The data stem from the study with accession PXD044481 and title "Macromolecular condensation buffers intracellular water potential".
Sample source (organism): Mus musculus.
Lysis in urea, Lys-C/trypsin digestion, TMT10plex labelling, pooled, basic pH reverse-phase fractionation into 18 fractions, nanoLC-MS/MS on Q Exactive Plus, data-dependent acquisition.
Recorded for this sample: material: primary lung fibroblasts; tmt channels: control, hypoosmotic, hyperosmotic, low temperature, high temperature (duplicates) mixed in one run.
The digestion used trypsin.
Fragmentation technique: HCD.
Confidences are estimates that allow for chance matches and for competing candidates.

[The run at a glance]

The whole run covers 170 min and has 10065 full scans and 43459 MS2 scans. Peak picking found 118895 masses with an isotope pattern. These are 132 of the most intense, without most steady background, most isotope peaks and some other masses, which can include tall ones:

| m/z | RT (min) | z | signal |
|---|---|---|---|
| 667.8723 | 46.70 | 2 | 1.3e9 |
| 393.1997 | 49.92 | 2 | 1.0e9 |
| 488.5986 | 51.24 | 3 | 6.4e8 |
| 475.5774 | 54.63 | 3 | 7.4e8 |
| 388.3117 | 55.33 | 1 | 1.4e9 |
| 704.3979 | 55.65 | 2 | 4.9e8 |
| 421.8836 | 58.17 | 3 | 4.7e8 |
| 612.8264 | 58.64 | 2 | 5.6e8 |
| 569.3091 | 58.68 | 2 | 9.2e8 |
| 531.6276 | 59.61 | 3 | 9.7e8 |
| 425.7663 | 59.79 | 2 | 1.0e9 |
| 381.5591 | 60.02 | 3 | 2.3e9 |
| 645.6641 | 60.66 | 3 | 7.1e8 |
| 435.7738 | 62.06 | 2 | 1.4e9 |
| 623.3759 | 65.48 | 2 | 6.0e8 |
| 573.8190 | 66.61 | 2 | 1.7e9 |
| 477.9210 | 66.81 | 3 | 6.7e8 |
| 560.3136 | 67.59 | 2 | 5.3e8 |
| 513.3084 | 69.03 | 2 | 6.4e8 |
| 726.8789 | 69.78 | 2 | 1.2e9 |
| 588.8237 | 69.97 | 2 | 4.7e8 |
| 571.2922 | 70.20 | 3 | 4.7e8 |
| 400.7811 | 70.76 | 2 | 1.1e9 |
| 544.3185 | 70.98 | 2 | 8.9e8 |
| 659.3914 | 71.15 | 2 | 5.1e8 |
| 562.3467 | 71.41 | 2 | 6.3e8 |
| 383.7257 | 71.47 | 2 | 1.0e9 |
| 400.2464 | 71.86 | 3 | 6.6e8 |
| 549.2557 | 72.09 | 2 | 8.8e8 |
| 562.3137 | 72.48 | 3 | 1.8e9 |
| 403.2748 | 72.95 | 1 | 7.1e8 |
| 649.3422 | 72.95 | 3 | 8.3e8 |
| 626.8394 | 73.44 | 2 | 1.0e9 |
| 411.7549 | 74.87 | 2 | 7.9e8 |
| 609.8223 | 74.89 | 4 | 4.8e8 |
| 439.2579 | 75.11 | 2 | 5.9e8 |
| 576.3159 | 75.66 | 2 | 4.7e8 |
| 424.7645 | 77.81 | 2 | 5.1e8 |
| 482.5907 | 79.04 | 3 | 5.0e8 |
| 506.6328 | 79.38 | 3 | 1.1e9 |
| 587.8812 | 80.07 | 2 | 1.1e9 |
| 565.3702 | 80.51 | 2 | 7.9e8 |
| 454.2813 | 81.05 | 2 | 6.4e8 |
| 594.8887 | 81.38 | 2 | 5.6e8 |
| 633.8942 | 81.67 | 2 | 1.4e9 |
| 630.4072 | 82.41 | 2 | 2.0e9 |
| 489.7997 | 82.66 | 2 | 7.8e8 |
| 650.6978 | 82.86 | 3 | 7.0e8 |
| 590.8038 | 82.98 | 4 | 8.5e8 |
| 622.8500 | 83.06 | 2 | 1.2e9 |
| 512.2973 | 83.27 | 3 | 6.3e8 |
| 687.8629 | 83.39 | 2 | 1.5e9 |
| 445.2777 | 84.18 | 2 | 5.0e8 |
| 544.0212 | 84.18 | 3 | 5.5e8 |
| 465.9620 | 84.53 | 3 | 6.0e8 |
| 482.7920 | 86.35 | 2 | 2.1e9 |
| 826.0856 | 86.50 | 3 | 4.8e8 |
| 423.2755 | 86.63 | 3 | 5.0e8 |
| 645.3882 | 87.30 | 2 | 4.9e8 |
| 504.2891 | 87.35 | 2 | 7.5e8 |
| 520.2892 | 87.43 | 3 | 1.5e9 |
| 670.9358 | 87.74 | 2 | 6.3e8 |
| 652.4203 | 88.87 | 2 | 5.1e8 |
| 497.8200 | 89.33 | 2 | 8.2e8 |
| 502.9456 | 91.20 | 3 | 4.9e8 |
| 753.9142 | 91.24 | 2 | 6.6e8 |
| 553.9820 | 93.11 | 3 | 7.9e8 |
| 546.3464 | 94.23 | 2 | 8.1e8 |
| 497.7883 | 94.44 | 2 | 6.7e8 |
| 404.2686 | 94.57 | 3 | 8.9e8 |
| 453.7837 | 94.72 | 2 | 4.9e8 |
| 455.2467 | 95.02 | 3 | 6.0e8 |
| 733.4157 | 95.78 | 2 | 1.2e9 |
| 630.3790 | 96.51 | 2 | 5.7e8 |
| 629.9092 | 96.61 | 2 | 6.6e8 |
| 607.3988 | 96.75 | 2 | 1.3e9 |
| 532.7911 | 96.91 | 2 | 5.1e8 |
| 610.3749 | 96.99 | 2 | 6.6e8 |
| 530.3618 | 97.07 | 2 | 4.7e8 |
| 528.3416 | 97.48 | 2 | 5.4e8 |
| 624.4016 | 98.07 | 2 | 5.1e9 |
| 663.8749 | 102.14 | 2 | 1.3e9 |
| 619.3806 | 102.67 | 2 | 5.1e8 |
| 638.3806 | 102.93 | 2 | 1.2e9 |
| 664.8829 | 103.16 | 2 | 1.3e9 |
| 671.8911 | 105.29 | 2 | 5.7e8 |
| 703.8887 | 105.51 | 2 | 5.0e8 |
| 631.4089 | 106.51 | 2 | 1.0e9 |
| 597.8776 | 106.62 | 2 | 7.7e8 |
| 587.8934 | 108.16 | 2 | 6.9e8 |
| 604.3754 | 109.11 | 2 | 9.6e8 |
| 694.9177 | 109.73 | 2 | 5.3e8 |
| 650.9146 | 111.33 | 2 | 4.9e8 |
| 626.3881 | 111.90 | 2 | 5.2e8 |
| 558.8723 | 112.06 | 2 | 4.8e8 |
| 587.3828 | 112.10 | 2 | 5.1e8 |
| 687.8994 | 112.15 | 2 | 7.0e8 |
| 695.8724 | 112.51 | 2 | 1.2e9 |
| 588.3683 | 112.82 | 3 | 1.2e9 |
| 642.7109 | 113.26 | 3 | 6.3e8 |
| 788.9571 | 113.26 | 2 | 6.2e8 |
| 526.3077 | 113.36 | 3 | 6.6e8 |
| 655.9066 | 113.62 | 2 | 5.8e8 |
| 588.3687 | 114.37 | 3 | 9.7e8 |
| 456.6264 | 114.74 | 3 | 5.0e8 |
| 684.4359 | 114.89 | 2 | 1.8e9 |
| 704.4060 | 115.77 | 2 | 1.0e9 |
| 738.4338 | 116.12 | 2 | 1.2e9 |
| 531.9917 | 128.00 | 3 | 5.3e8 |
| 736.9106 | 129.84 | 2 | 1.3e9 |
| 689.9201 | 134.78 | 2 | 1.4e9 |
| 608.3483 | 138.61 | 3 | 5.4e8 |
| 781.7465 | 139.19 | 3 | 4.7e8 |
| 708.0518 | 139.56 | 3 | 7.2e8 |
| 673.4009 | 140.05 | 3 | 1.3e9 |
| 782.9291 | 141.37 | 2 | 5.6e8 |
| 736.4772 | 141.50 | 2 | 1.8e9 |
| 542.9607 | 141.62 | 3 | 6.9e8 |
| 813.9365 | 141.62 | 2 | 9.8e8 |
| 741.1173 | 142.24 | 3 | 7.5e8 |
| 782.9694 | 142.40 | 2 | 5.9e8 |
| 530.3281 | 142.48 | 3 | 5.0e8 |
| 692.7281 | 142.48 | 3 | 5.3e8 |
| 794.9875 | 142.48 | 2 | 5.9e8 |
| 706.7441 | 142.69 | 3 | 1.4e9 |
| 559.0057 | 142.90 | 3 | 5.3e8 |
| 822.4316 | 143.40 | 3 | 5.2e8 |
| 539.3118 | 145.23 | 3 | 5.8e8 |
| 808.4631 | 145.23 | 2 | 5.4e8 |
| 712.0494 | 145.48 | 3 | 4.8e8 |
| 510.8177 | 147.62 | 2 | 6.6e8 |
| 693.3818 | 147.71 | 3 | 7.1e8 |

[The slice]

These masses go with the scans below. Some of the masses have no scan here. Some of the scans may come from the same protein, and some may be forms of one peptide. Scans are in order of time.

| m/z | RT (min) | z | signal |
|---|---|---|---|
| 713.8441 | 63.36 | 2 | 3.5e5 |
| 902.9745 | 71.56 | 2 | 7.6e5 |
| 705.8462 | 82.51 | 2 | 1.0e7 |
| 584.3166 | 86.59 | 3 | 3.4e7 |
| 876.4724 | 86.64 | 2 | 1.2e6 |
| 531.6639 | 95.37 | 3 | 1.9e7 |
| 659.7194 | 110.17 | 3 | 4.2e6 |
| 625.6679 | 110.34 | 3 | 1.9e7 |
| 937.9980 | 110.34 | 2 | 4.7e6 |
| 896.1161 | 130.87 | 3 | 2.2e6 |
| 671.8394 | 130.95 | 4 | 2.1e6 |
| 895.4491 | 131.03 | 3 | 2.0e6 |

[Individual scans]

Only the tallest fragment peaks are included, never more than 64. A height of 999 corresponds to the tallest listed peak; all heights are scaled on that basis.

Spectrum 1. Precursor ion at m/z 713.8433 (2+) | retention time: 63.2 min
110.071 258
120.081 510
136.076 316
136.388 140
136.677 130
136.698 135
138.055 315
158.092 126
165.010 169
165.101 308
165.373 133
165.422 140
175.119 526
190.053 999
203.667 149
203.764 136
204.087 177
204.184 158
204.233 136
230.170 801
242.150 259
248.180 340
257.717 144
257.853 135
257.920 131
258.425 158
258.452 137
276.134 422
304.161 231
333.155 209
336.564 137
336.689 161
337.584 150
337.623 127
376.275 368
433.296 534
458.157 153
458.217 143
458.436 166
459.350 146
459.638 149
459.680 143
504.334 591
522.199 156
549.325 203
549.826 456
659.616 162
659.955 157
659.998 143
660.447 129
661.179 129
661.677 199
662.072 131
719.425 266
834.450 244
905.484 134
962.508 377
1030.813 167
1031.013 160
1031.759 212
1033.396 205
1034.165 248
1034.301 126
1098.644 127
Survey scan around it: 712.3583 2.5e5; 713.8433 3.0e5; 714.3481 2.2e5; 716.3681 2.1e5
Likeliest peptide: [+42.0106]-M[+15.9949]FQGADSQAGK[+229.1629] (confidence 0.99)
Source protein: Jupiter microtubule associated homolog 2 (Jpt2, Q6PGH2)
Peak labels: 376.275 -> y1; 433.296 -> y2; 504.334 -> y3; 719.425 -> y5; 834.450 -> y6; 905.484 -> y7; 962.508 -> y8; 190.053 -> b1; 522.199 -> b4; 1033.396 -> b10-H2O; 333.155 -> internal FQG; 120.081 -> imm(F); 230.170 -> intact tag

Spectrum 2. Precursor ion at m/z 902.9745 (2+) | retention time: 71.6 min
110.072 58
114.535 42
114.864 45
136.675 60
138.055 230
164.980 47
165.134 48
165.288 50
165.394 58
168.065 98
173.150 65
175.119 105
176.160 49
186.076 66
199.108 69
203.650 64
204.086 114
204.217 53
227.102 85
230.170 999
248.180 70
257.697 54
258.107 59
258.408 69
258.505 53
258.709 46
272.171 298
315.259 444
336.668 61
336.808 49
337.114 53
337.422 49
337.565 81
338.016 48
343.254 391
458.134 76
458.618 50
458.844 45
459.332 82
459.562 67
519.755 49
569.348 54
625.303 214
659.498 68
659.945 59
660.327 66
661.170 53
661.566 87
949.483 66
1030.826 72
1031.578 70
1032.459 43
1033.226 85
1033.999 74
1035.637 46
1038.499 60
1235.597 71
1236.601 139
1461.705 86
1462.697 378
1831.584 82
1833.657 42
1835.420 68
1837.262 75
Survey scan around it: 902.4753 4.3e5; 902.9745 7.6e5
Likeliest peptide: [+229.1629]-IPEPTPTVDSHEPR picked at isotope +1 (confidence 0.65)
Source protein: Jupiter microtubule associated homolog 2 (Jpt2, Q6PGH2), if the peptide is right
Peak labels: 175.119 -> y1; 272.171 -> y2; 625.303 -> y5; 1235.597 -> y11; 1461.705 -> y13; 343.254 -> b1; 569.348 -> b3; 315.259 -> a1; 110.072 -> imm(H); 230.170 -> intact tag; 1236.601 -> y11 isotope; 1462.697 -> y13 isotope

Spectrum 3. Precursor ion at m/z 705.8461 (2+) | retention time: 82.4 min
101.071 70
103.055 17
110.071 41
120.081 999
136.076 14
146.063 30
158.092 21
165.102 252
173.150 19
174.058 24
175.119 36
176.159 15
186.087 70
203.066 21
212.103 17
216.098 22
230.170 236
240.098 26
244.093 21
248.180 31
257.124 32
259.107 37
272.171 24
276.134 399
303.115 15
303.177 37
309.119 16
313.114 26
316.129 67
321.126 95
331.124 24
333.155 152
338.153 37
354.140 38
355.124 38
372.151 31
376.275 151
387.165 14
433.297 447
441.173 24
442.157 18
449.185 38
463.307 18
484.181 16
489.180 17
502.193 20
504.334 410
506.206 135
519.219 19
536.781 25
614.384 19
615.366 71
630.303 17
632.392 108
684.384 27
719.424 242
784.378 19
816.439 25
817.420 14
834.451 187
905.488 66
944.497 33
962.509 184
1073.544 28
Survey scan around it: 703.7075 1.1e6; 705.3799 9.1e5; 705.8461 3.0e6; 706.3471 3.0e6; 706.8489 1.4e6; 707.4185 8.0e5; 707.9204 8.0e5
Relative to scan 1, the neutral mass is about 15.99 Da lighter. The peaks in common include scan 1's y1, y2, y3, y5, y6, y7 and y8. Shifted by that mass: scan 1's b1 to 174.058, b4 to 506.206.
Likeliest peptide: [+42.0106]-MFQGADSQAGK[+229.1629] (confidence 0.99)
Source protein: Jupiter microtubule associated homolog 2 (Jpt2, Q6PGH2)
Peak labels: 376.275 -> y1; 433.297 -> y2; 504.334 -> y3; 632.392 -> y4; 719.424 -> y5; 834.451 -> y6; 905.488 -> y7; 962.509 -> y8; 174.058 -> b1; 321.126 -> b2; 449.185 -> b3; 506.206 -> b4; 614.384 -> y4-H2O; 615.366 -> y4-NH3; 816.439 -> y6-H2O; 817.420 -> y6-NH3; 944.497 -> y8-H2O; 1073.544 -> y9-NH3; 536.781 -> y9-H2O++; 303.115 -> b2-H2O; 489.180 -> b4-NH3; 146.063 -> a1; 158.092 -> internal QG-CO; 186.087 -> internal QG; 203.066 -> internal DS; 216.098 -> internal SQ; 244.093 -> internal GAD; 257.124 -> internal QGA; 276.134 -> internal FQ; 313.114 -> internal DSQ-H2O; 331.124 -> internal DSQ; 333.155 -> internal FQG; 372.151 -> internal QGAD; 101.071 -> imm(Q); 120.081 -> imm(F); 230.170 -> intact tag

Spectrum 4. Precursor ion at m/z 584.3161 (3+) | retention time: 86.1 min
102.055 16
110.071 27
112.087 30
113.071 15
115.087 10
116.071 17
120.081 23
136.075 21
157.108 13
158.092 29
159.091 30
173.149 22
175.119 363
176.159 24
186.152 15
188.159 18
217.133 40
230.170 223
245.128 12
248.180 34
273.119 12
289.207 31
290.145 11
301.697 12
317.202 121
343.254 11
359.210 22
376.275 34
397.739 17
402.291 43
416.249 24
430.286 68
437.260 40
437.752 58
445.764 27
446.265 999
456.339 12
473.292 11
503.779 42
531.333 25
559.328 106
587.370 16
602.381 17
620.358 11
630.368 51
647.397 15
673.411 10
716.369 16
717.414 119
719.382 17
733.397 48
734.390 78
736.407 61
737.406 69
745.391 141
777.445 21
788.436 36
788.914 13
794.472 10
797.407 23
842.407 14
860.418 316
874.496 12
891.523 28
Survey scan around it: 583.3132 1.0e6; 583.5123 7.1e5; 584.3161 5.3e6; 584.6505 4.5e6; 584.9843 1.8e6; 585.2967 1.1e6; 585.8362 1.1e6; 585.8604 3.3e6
Likeliest peptide: [+229.1629]-SIEADDPFK[+229.1629]DR (confidence 0.99)
Source protein: SPARC related modular calcium binding 1 (Smoc1, A0A0R4J1E4)
Peak labels: 175.119 -> y1; 290.145 -> y2; 647.397 -> y3; 794.472 -> y4; 397.739 -> y4++; 891.523 -> y5; 446.265 -> y5++; 503.779 -> y6++; 317.202 -> b1; 430.286 -> b2; 559.328 -> b3; 630.368 -> b4; 745.391 -> b5; 860.418 -> b6; 788.914 -> b10++; 157.108 -> y1-H2O; 158.092 -> y1-NH3; 273.119 -> y2-NH3; 777.445 -> y4-NH3; 874.496 -> y5-NH3; 437.260 -> y5-H2O++; 437.752 -> y5-NH3++; 842.407 -> b6-H2O; 289.207 -> a1; 402.291 -> a2; 531.333 -> a3; 217.133 -> internal PF-CO; 245.128 -> internal PF; 473.292 -> internal K[+229.1629]D; 602.381 -> internal PFK[+229.1629]; 620.358 -> internal FK[+229.1629]D; 717.414 -> internal DPFK[+229.1629]; 102.055 -> imm(E); 112.087 -> imm(R-NH3); 120.081 -> imm(F); 230.170 -> intact tag

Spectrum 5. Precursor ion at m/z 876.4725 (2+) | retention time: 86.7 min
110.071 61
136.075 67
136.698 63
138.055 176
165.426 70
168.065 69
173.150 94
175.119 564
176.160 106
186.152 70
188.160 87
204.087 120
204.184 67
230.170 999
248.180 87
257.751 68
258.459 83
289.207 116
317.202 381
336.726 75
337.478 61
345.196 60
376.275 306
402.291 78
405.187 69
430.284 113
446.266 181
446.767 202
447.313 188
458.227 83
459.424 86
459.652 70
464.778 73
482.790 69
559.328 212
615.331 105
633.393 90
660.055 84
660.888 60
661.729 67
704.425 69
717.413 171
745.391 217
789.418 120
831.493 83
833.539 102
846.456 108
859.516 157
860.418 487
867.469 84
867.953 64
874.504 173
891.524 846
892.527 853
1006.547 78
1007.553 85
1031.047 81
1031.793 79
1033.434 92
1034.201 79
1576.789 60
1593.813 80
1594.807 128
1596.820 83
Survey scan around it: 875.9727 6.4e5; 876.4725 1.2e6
Likeliest peptide: [+229.1629]-SIEADDPFK[+229.1629]DR picked at isotope +1 (confidence 0.99)
Source protein: SPARC related modular calcium binding 1 (Smoc1, A0A0R4J1E4)
Peak labels: 175.119 -> y1; 891.524 -> y5; 446.266 -> y5++; 1006.547 -> y6; 317.202 -> b1; 430.284 -> b2; 559.328 -> b3; 745.391 -> b5; 860.418 -> b6; 874.504 -> y5-NH3; 289.207 -> a1; 402.291 -> a2; 717.413 -> internal DPFK[+229.1629]; 230.170 -> intact tag; 446.767 -> y5++ isotope; 892.527 -> y5 isotope; 1007.553 -> y6 isotope

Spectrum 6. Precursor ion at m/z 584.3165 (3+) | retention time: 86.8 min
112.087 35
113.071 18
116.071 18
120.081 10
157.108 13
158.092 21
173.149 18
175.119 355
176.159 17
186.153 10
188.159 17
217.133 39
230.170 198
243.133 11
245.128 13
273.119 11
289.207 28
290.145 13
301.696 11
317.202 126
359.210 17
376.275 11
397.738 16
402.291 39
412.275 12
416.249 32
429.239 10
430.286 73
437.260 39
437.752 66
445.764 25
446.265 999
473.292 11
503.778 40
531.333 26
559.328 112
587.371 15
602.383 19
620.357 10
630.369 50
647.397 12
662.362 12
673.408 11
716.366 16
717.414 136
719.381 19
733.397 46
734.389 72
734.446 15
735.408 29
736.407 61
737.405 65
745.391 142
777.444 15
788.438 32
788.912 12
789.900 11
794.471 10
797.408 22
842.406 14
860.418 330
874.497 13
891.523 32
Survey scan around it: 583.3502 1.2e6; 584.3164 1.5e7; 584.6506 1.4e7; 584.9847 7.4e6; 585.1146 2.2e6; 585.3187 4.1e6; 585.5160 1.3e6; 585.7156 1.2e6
Same precursor as scan 4. Shared peaks include scan 4's y1, y2, y3, y4, y4++, y5, y5++ and y6++.
Likeliest peptide: [+229.1629]-SIEADDPFK[+229.1629]DR (confidence 0.99)
Source protein: SPARC related modular calcium binding 1 (Smoc1, A0A0R4J1E4)
Peak labels: 175.119 -> y1; 290.145 -> y2; 647.397 -> y3; 794.471 -> y4; 397.738 -> y4++; 891.523 -> y5; 446.265 -> y5++; 503.778 -> y6++; 317.202 -> b1; 430.286 -> b2; 559.328 -> b3; 630.369 -> b4; 745.391 -> b5; 860.418 -> b6; 788.912 -> b10++; 157.108 -> y1-H2O; 158.092 -> y1-NH3; 273.119 -> y2-NH3; 777.444 -> y4-NH3; 874.497 -> y5-NH3; 437.260 -> y5-H2O++; 437.752 -> y5-NH3++; 412.275 -> b2-H2O; 842.406 -> b6-H2O; 289.207 -> a1; 402.291 -> a2; 531.333 -> a3; 217.133 -> internal PF-CO; 243.133 -> internal IE; 245.128 -> internal PF; 473.292 -> internal K[+229.1629]D; 602.383 -> internal PFK[+229.1629]; 620.357 -> internal FK[+229.1629]D; 717.414 -> internal DPFK[+229.1629]; 112.087 -> imm(R-NH3); 120.081 -> imm(F); 230.170 -> intact tag

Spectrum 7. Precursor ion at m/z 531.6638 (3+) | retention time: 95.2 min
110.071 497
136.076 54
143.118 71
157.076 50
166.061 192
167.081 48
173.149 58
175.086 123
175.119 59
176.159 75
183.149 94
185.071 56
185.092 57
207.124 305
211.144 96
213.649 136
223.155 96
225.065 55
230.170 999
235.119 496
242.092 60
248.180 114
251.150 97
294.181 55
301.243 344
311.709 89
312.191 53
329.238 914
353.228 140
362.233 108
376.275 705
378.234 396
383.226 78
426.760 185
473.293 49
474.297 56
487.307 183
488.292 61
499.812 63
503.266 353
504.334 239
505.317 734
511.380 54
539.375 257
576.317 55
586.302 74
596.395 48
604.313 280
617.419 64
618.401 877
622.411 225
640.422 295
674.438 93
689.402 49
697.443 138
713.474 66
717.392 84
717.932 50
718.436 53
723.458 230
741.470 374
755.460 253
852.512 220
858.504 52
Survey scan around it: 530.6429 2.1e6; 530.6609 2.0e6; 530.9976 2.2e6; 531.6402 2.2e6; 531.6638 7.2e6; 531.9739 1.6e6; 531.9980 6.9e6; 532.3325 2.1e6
Likeliest peptide: [+229.1629]-VPLTTPHLEK[+229.1629] (confidence 0.99)
Source protein: Elongator complex protein 1 (Elp1, Q7TT37)
Peak labels: 376.275 -> y1; 505.317 -> y2; 618.401 -> y3; 755.460 -> y4; 378.234 -> y4++; 852.512 -> y5; 426.760 -> y5++; 329.238 -> b1; 539.375 -> b3; 640.422 -> b4; 741.470 -> b5; 488.292 -> b7++; 487.307 -> y2-H2O; 622.411 -> b4-H2O; 723.458 -> b5-H2O; 301.243 -> a1; 511.380 -> a3; 713.474 -> a5; 183.149 -> internal PL-CO; 207.124 -> internal PH-CO; 211.144 -> internal PL; 223.155 -> internal HL-CO; 235.119 -> internal PH; 251.150 -> internal HL; 294.181 -> internal PLT-H2O; 312.191 -> internal PLT; 110.071 -> imm(H); 230.170 -> intact tag

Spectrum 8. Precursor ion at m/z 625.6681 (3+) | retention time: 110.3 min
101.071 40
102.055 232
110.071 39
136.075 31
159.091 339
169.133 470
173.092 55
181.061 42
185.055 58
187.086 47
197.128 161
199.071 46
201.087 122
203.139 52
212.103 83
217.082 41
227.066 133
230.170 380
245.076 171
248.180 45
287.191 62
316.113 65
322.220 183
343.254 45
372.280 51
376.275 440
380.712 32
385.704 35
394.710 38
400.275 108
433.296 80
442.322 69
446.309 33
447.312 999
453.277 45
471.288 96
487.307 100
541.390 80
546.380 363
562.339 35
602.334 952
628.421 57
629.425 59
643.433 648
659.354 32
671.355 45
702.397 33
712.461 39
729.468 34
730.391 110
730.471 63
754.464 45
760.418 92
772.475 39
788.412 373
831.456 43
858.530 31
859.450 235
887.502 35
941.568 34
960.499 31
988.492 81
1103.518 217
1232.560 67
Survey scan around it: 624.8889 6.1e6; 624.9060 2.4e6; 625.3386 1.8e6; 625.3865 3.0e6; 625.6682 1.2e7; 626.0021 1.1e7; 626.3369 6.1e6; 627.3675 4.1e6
Likeliest peptide: [+229.1629]-GLSDWAEDEPVAK[+229.1629] (confidence 0.99)
Source protein: Aldehyde dehydrogenase, dimeric NADP-preferring (Aldh3a1, P47739)
Peak labels: 376.275 -> y1; 447.312 -> y2; 546.380 -> y3; 643.433 -> y4; 322.220 -> y4++; 772.475 -> y5; 887.502 -> y6; 287.191 -> b1; 400.275 -> b2; 487.307 -> b3; 602.334 -> b4; 788.412 -> b5; 859.450 -> b6; 988.492 -> b7; 1103.518 -> b8; 1232.560 -> b9; 754.464 -> y5-H2O; 372.280 -> a2; 760.418 -> a5; 831.456 -> a6; 960.499 -> a7; 169.133 -> internal PV-CO; 173.092 -> internal AE-CO; 197.128 -> internal PV; 201.087 -> internal AE; 217.082 -> internal ED-CO; 227.066 -> internal ED-H2O; 245.076 -> internal ED; 316.113 -> internal AED; 102.055 -> imm(E); 159.091 -> imm(W); 230.170 -> intact tag

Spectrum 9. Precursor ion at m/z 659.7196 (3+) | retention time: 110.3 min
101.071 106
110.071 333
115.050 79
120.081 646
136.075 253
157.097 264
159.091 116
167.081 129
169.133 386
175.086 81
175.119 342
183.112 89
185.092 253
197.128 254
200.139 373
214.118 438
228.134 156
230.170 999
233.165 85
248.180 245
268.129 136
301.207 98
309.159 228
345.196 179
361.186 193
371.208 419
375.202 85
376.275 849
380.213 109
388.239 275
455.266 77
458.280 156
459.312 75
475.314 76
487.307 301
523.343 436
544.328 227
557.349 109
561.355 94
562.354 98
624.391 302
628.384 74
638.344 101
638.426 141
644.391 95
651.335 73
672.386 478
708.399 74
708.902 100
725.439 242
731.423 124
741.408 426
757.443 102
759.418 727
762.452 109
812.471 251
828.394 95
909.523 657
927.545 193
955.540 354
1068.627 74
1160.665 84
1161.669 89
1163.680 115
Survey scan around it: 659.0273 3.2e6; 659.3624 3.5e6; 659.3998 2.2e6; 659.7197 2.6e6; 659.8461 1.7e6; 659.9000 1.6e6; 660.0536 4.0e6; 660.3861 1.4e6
Likeliest peptide: [+229.1629]-ASVGQSPVLPSTTFK[+229.1629] (confidence 0.99)
Source protein: Regulation of nuclear pre-mRNA domain-containing protein 2 (Rprd2, Q6NXI6)
Peak labels: 376.275 -> y1; 523.343 -> y2; 624.391 -> y3; 725.439 -> y4; 812.471 -> y5; 909.523 -> y6; 455.266 -> y6++; 301.207 -> b1; 388.239 -> b2; 487.307 -> b3; 544.328 -> b4; 672.386 -> b5; 759.418 -> b6; 955.540 -> b8; 1068.627 -> b9; 708.902 -> y11-NH3++; 741.408 -> b6-H2O; 459.312 -> a3; 644.391 -> a5; 731.423 -> a6; 927.545 -> a8; 157.097 -> internal VG; 167.081 -> internal SP-H2O; 169.133 -> internal PV-CO; 185.092 -> internal SP; 197.128 -> internal PV; 101.071 -> imm(Q); 120.081 -> imm(F); 230.170 -> intact tag

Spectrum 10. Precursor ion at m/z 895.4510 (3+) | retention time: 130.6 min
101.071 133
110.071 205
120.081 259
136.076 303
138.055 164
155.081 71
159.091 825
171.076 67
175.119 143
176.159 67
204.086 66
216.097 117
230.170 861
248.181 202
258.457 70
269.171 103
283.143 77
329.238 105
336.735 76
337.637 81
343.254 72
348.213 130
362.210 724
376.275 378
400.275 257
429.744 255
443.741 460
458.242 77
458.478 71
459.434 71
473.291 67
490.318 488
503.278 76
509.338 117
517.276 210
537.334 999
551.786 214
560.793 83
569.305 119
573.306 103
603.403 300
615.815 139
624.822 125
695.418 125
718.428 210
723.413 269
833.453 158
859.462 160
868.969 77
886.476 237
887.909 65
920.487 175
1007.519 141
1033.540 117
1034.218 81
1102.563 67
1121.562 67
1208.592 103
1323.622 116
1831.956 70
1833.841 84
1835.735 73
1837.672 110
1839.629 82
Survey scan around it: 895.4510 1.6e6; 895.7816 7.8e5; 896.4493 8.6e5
Likeliest peptide: [+229.1629]-VAHWYFSQLDSNSSDDINK[+229.1629] (confidence 0.99)
Source protein: SPARC related modular calcium binding 1 (Smoc1, A0A0R4J1E4)
Peak labels: 376.275 -> y1; 490.318 -> y2; 603.403 -> y3; 718.428 -> y4; 833.453 -> y5; 920.487 -> y6; 1007.519 -> y7; 1121.562 -> y8; 1208.592 -> y9; 1323.622 -> y10; 329.238 -> b1; 400.275 -> b2; 537.334 -> b3; 269.171 -> b3++; 723.413 -> b4; 362.210 -> b4++; 886.476 -> b5; 443.741 -> b5++; 1033.540 -> b6; 517.276 -> b6++; 560.793 -> b7++; 624.822 -> b8++; 473.291 -> y2-NH3; 1102.563 -> b7-H2O; 551.786 -> b7-H2O++; 615.815 -> b8-H2O++; 509.338 -> a3; 695.418 -> a4; 216.097 -> internal SQ; 101.071 -> imm(Q); 110.071 -> imm(H); 120.081 -> imm(F); 136.076 -> imm(Y); 159.091 -> imm(W); 230.170 -> intact tag

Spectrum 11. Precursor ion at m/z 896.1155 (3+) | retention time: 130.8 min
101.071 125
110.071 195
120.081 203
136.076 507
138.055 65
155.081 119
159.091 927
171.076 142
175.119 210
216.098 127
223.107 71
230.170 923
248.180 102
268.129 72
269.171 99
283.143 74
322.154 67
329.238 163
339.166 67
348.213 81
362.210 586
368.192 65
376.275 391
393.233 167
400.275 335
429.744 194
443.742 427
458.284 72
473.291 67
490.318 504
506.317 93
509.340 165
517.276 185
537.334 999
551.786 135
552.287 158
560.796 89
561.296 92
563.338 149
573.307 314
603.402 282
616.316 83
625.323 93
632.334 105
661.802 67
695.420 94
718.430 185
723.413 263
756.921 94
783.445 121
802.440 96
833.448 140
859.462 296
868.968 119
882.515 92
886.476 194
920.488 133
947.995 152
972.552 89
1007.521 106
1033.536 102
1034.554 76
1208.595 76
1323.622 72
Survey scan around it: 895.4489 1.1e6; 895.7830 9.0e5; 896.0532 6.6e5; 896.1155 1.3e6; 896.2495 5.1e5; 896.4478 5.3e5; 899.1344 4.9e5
Likeliest peptide: [+229.1629]-VAHWYFSQLDSNSSDDINK[+229.1629] picked at isotope +2 (confidence 0.90); or [+229.1629]-VAHWYFSQ[+0.9840]LDSNSSDDINK[+229.1629] picked at isotope +1 (confidence 0.05)
Source protein: SPARC related modular calcium binding 1 (Smoc1, A0A0R4J1E4)
Peak labels under the best match: 376.275 -> y1; 490.318 -> y2; 603.402 -> y3; 718.430 -> y4; 833.448 -> y5; 920.488 -> y6; 1007.521 -> y7; 1208.595 -> y9; 1323.622 -> y10; 329.238 -> b1; 400.275 -> b2; 537.334 -> b3; 269.171 -> b3++; 723.413 -> b4; 362.210 -> b4++; 886.476 -> b5; 443.742 -> b5++; 1033.536 -> b6; 517.276 -> b6++; 560.796 -> b7++; 473.291 -> y2-NH3; 551.786 -> b7-H2O++; 509.340 -> a3; 695.420 -> a4; 216.098 -> internal SQ; 101.071 -> imm(Q); 110.071 -> imm(H); 120.081 -> imm(F); 136.076 -> imm(Y); 159.091 -> imm(W); 230.170 -> intact tag; 552.287 -> b7-H2O++ isotope; 561.296 -> b7++ isotope

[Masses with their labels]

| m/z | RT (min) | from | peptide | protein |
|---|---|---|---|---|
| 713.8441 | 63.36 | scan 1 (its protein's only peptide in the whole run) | [+42.0106]-M[+15.9949]FQGADSQAGK[+229.1629] | Jpt2 (rests on one peptide) |
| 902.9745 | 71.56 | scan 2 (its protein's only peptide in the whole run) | [+229.1629]-IPEPTPTVDSHEPR picked at isotope +1 (uncertain) | Jpt2, if the peptide is right (rests on one peptide) |
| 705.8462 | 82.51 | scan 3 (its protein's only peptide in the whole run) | [+42.0106]-MFQGADSQAGK[+229.1629] | Jpt2 (rests on one peptide) |
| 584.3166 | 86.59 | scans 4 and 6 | [+229.1629]-SIEADDPFK[+229.1629]DR | Smoc1 |
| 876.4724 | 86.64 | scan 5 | [+229.1629]-SIEADDPFK[+229.1629]DR picked at isotope +1 | Smoc1 |
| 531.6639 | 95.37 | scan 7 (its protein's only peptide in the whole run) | [+229.1629]-VPLTTPHLEK[+229.1629] | Elp1 (rests on one peptide) |
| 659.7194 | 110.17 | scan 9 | [+229.1629]-ASVGQSPVLPSTTFK[+229.1629] | Rprd2 |
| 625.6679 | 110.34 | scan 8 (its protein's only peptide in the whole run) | [+229.1629]-GLSDWAEDEPVAK[+229.1629] | Aldh3a1 (rests on one peptide) |
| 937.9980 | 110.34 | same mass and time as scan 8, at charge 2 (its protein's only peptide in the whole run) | [+229.1629]-GLSDWAEDEPVAK[+229.1629] | Aldh3a1 (rests on one peptide) |
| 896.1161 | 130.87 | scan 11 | [+229.1629]-VAHWYFSQLDSNSSDDINK[+229.1629] picked at isotope +2 | Smoc1 |
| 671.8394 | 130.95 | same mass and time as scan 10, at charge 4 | [+229.1629]-VAHWYFSQLDSNSSDDINK[+229.1629] | Smoc1 |
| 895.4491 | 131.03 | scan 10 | [+229.1629]-VAHWYFSQLDSNSSDDINK[+229.1629] | Smoc1 |

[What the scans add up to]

- Scans 4, 5, 6, 10 and 11: 2 peptides of SPARC related modular calcium binding 1 (Smoc1, A0A0R4J1E4). These scans cover residues 310-320 and 373-391 of its 463 residues.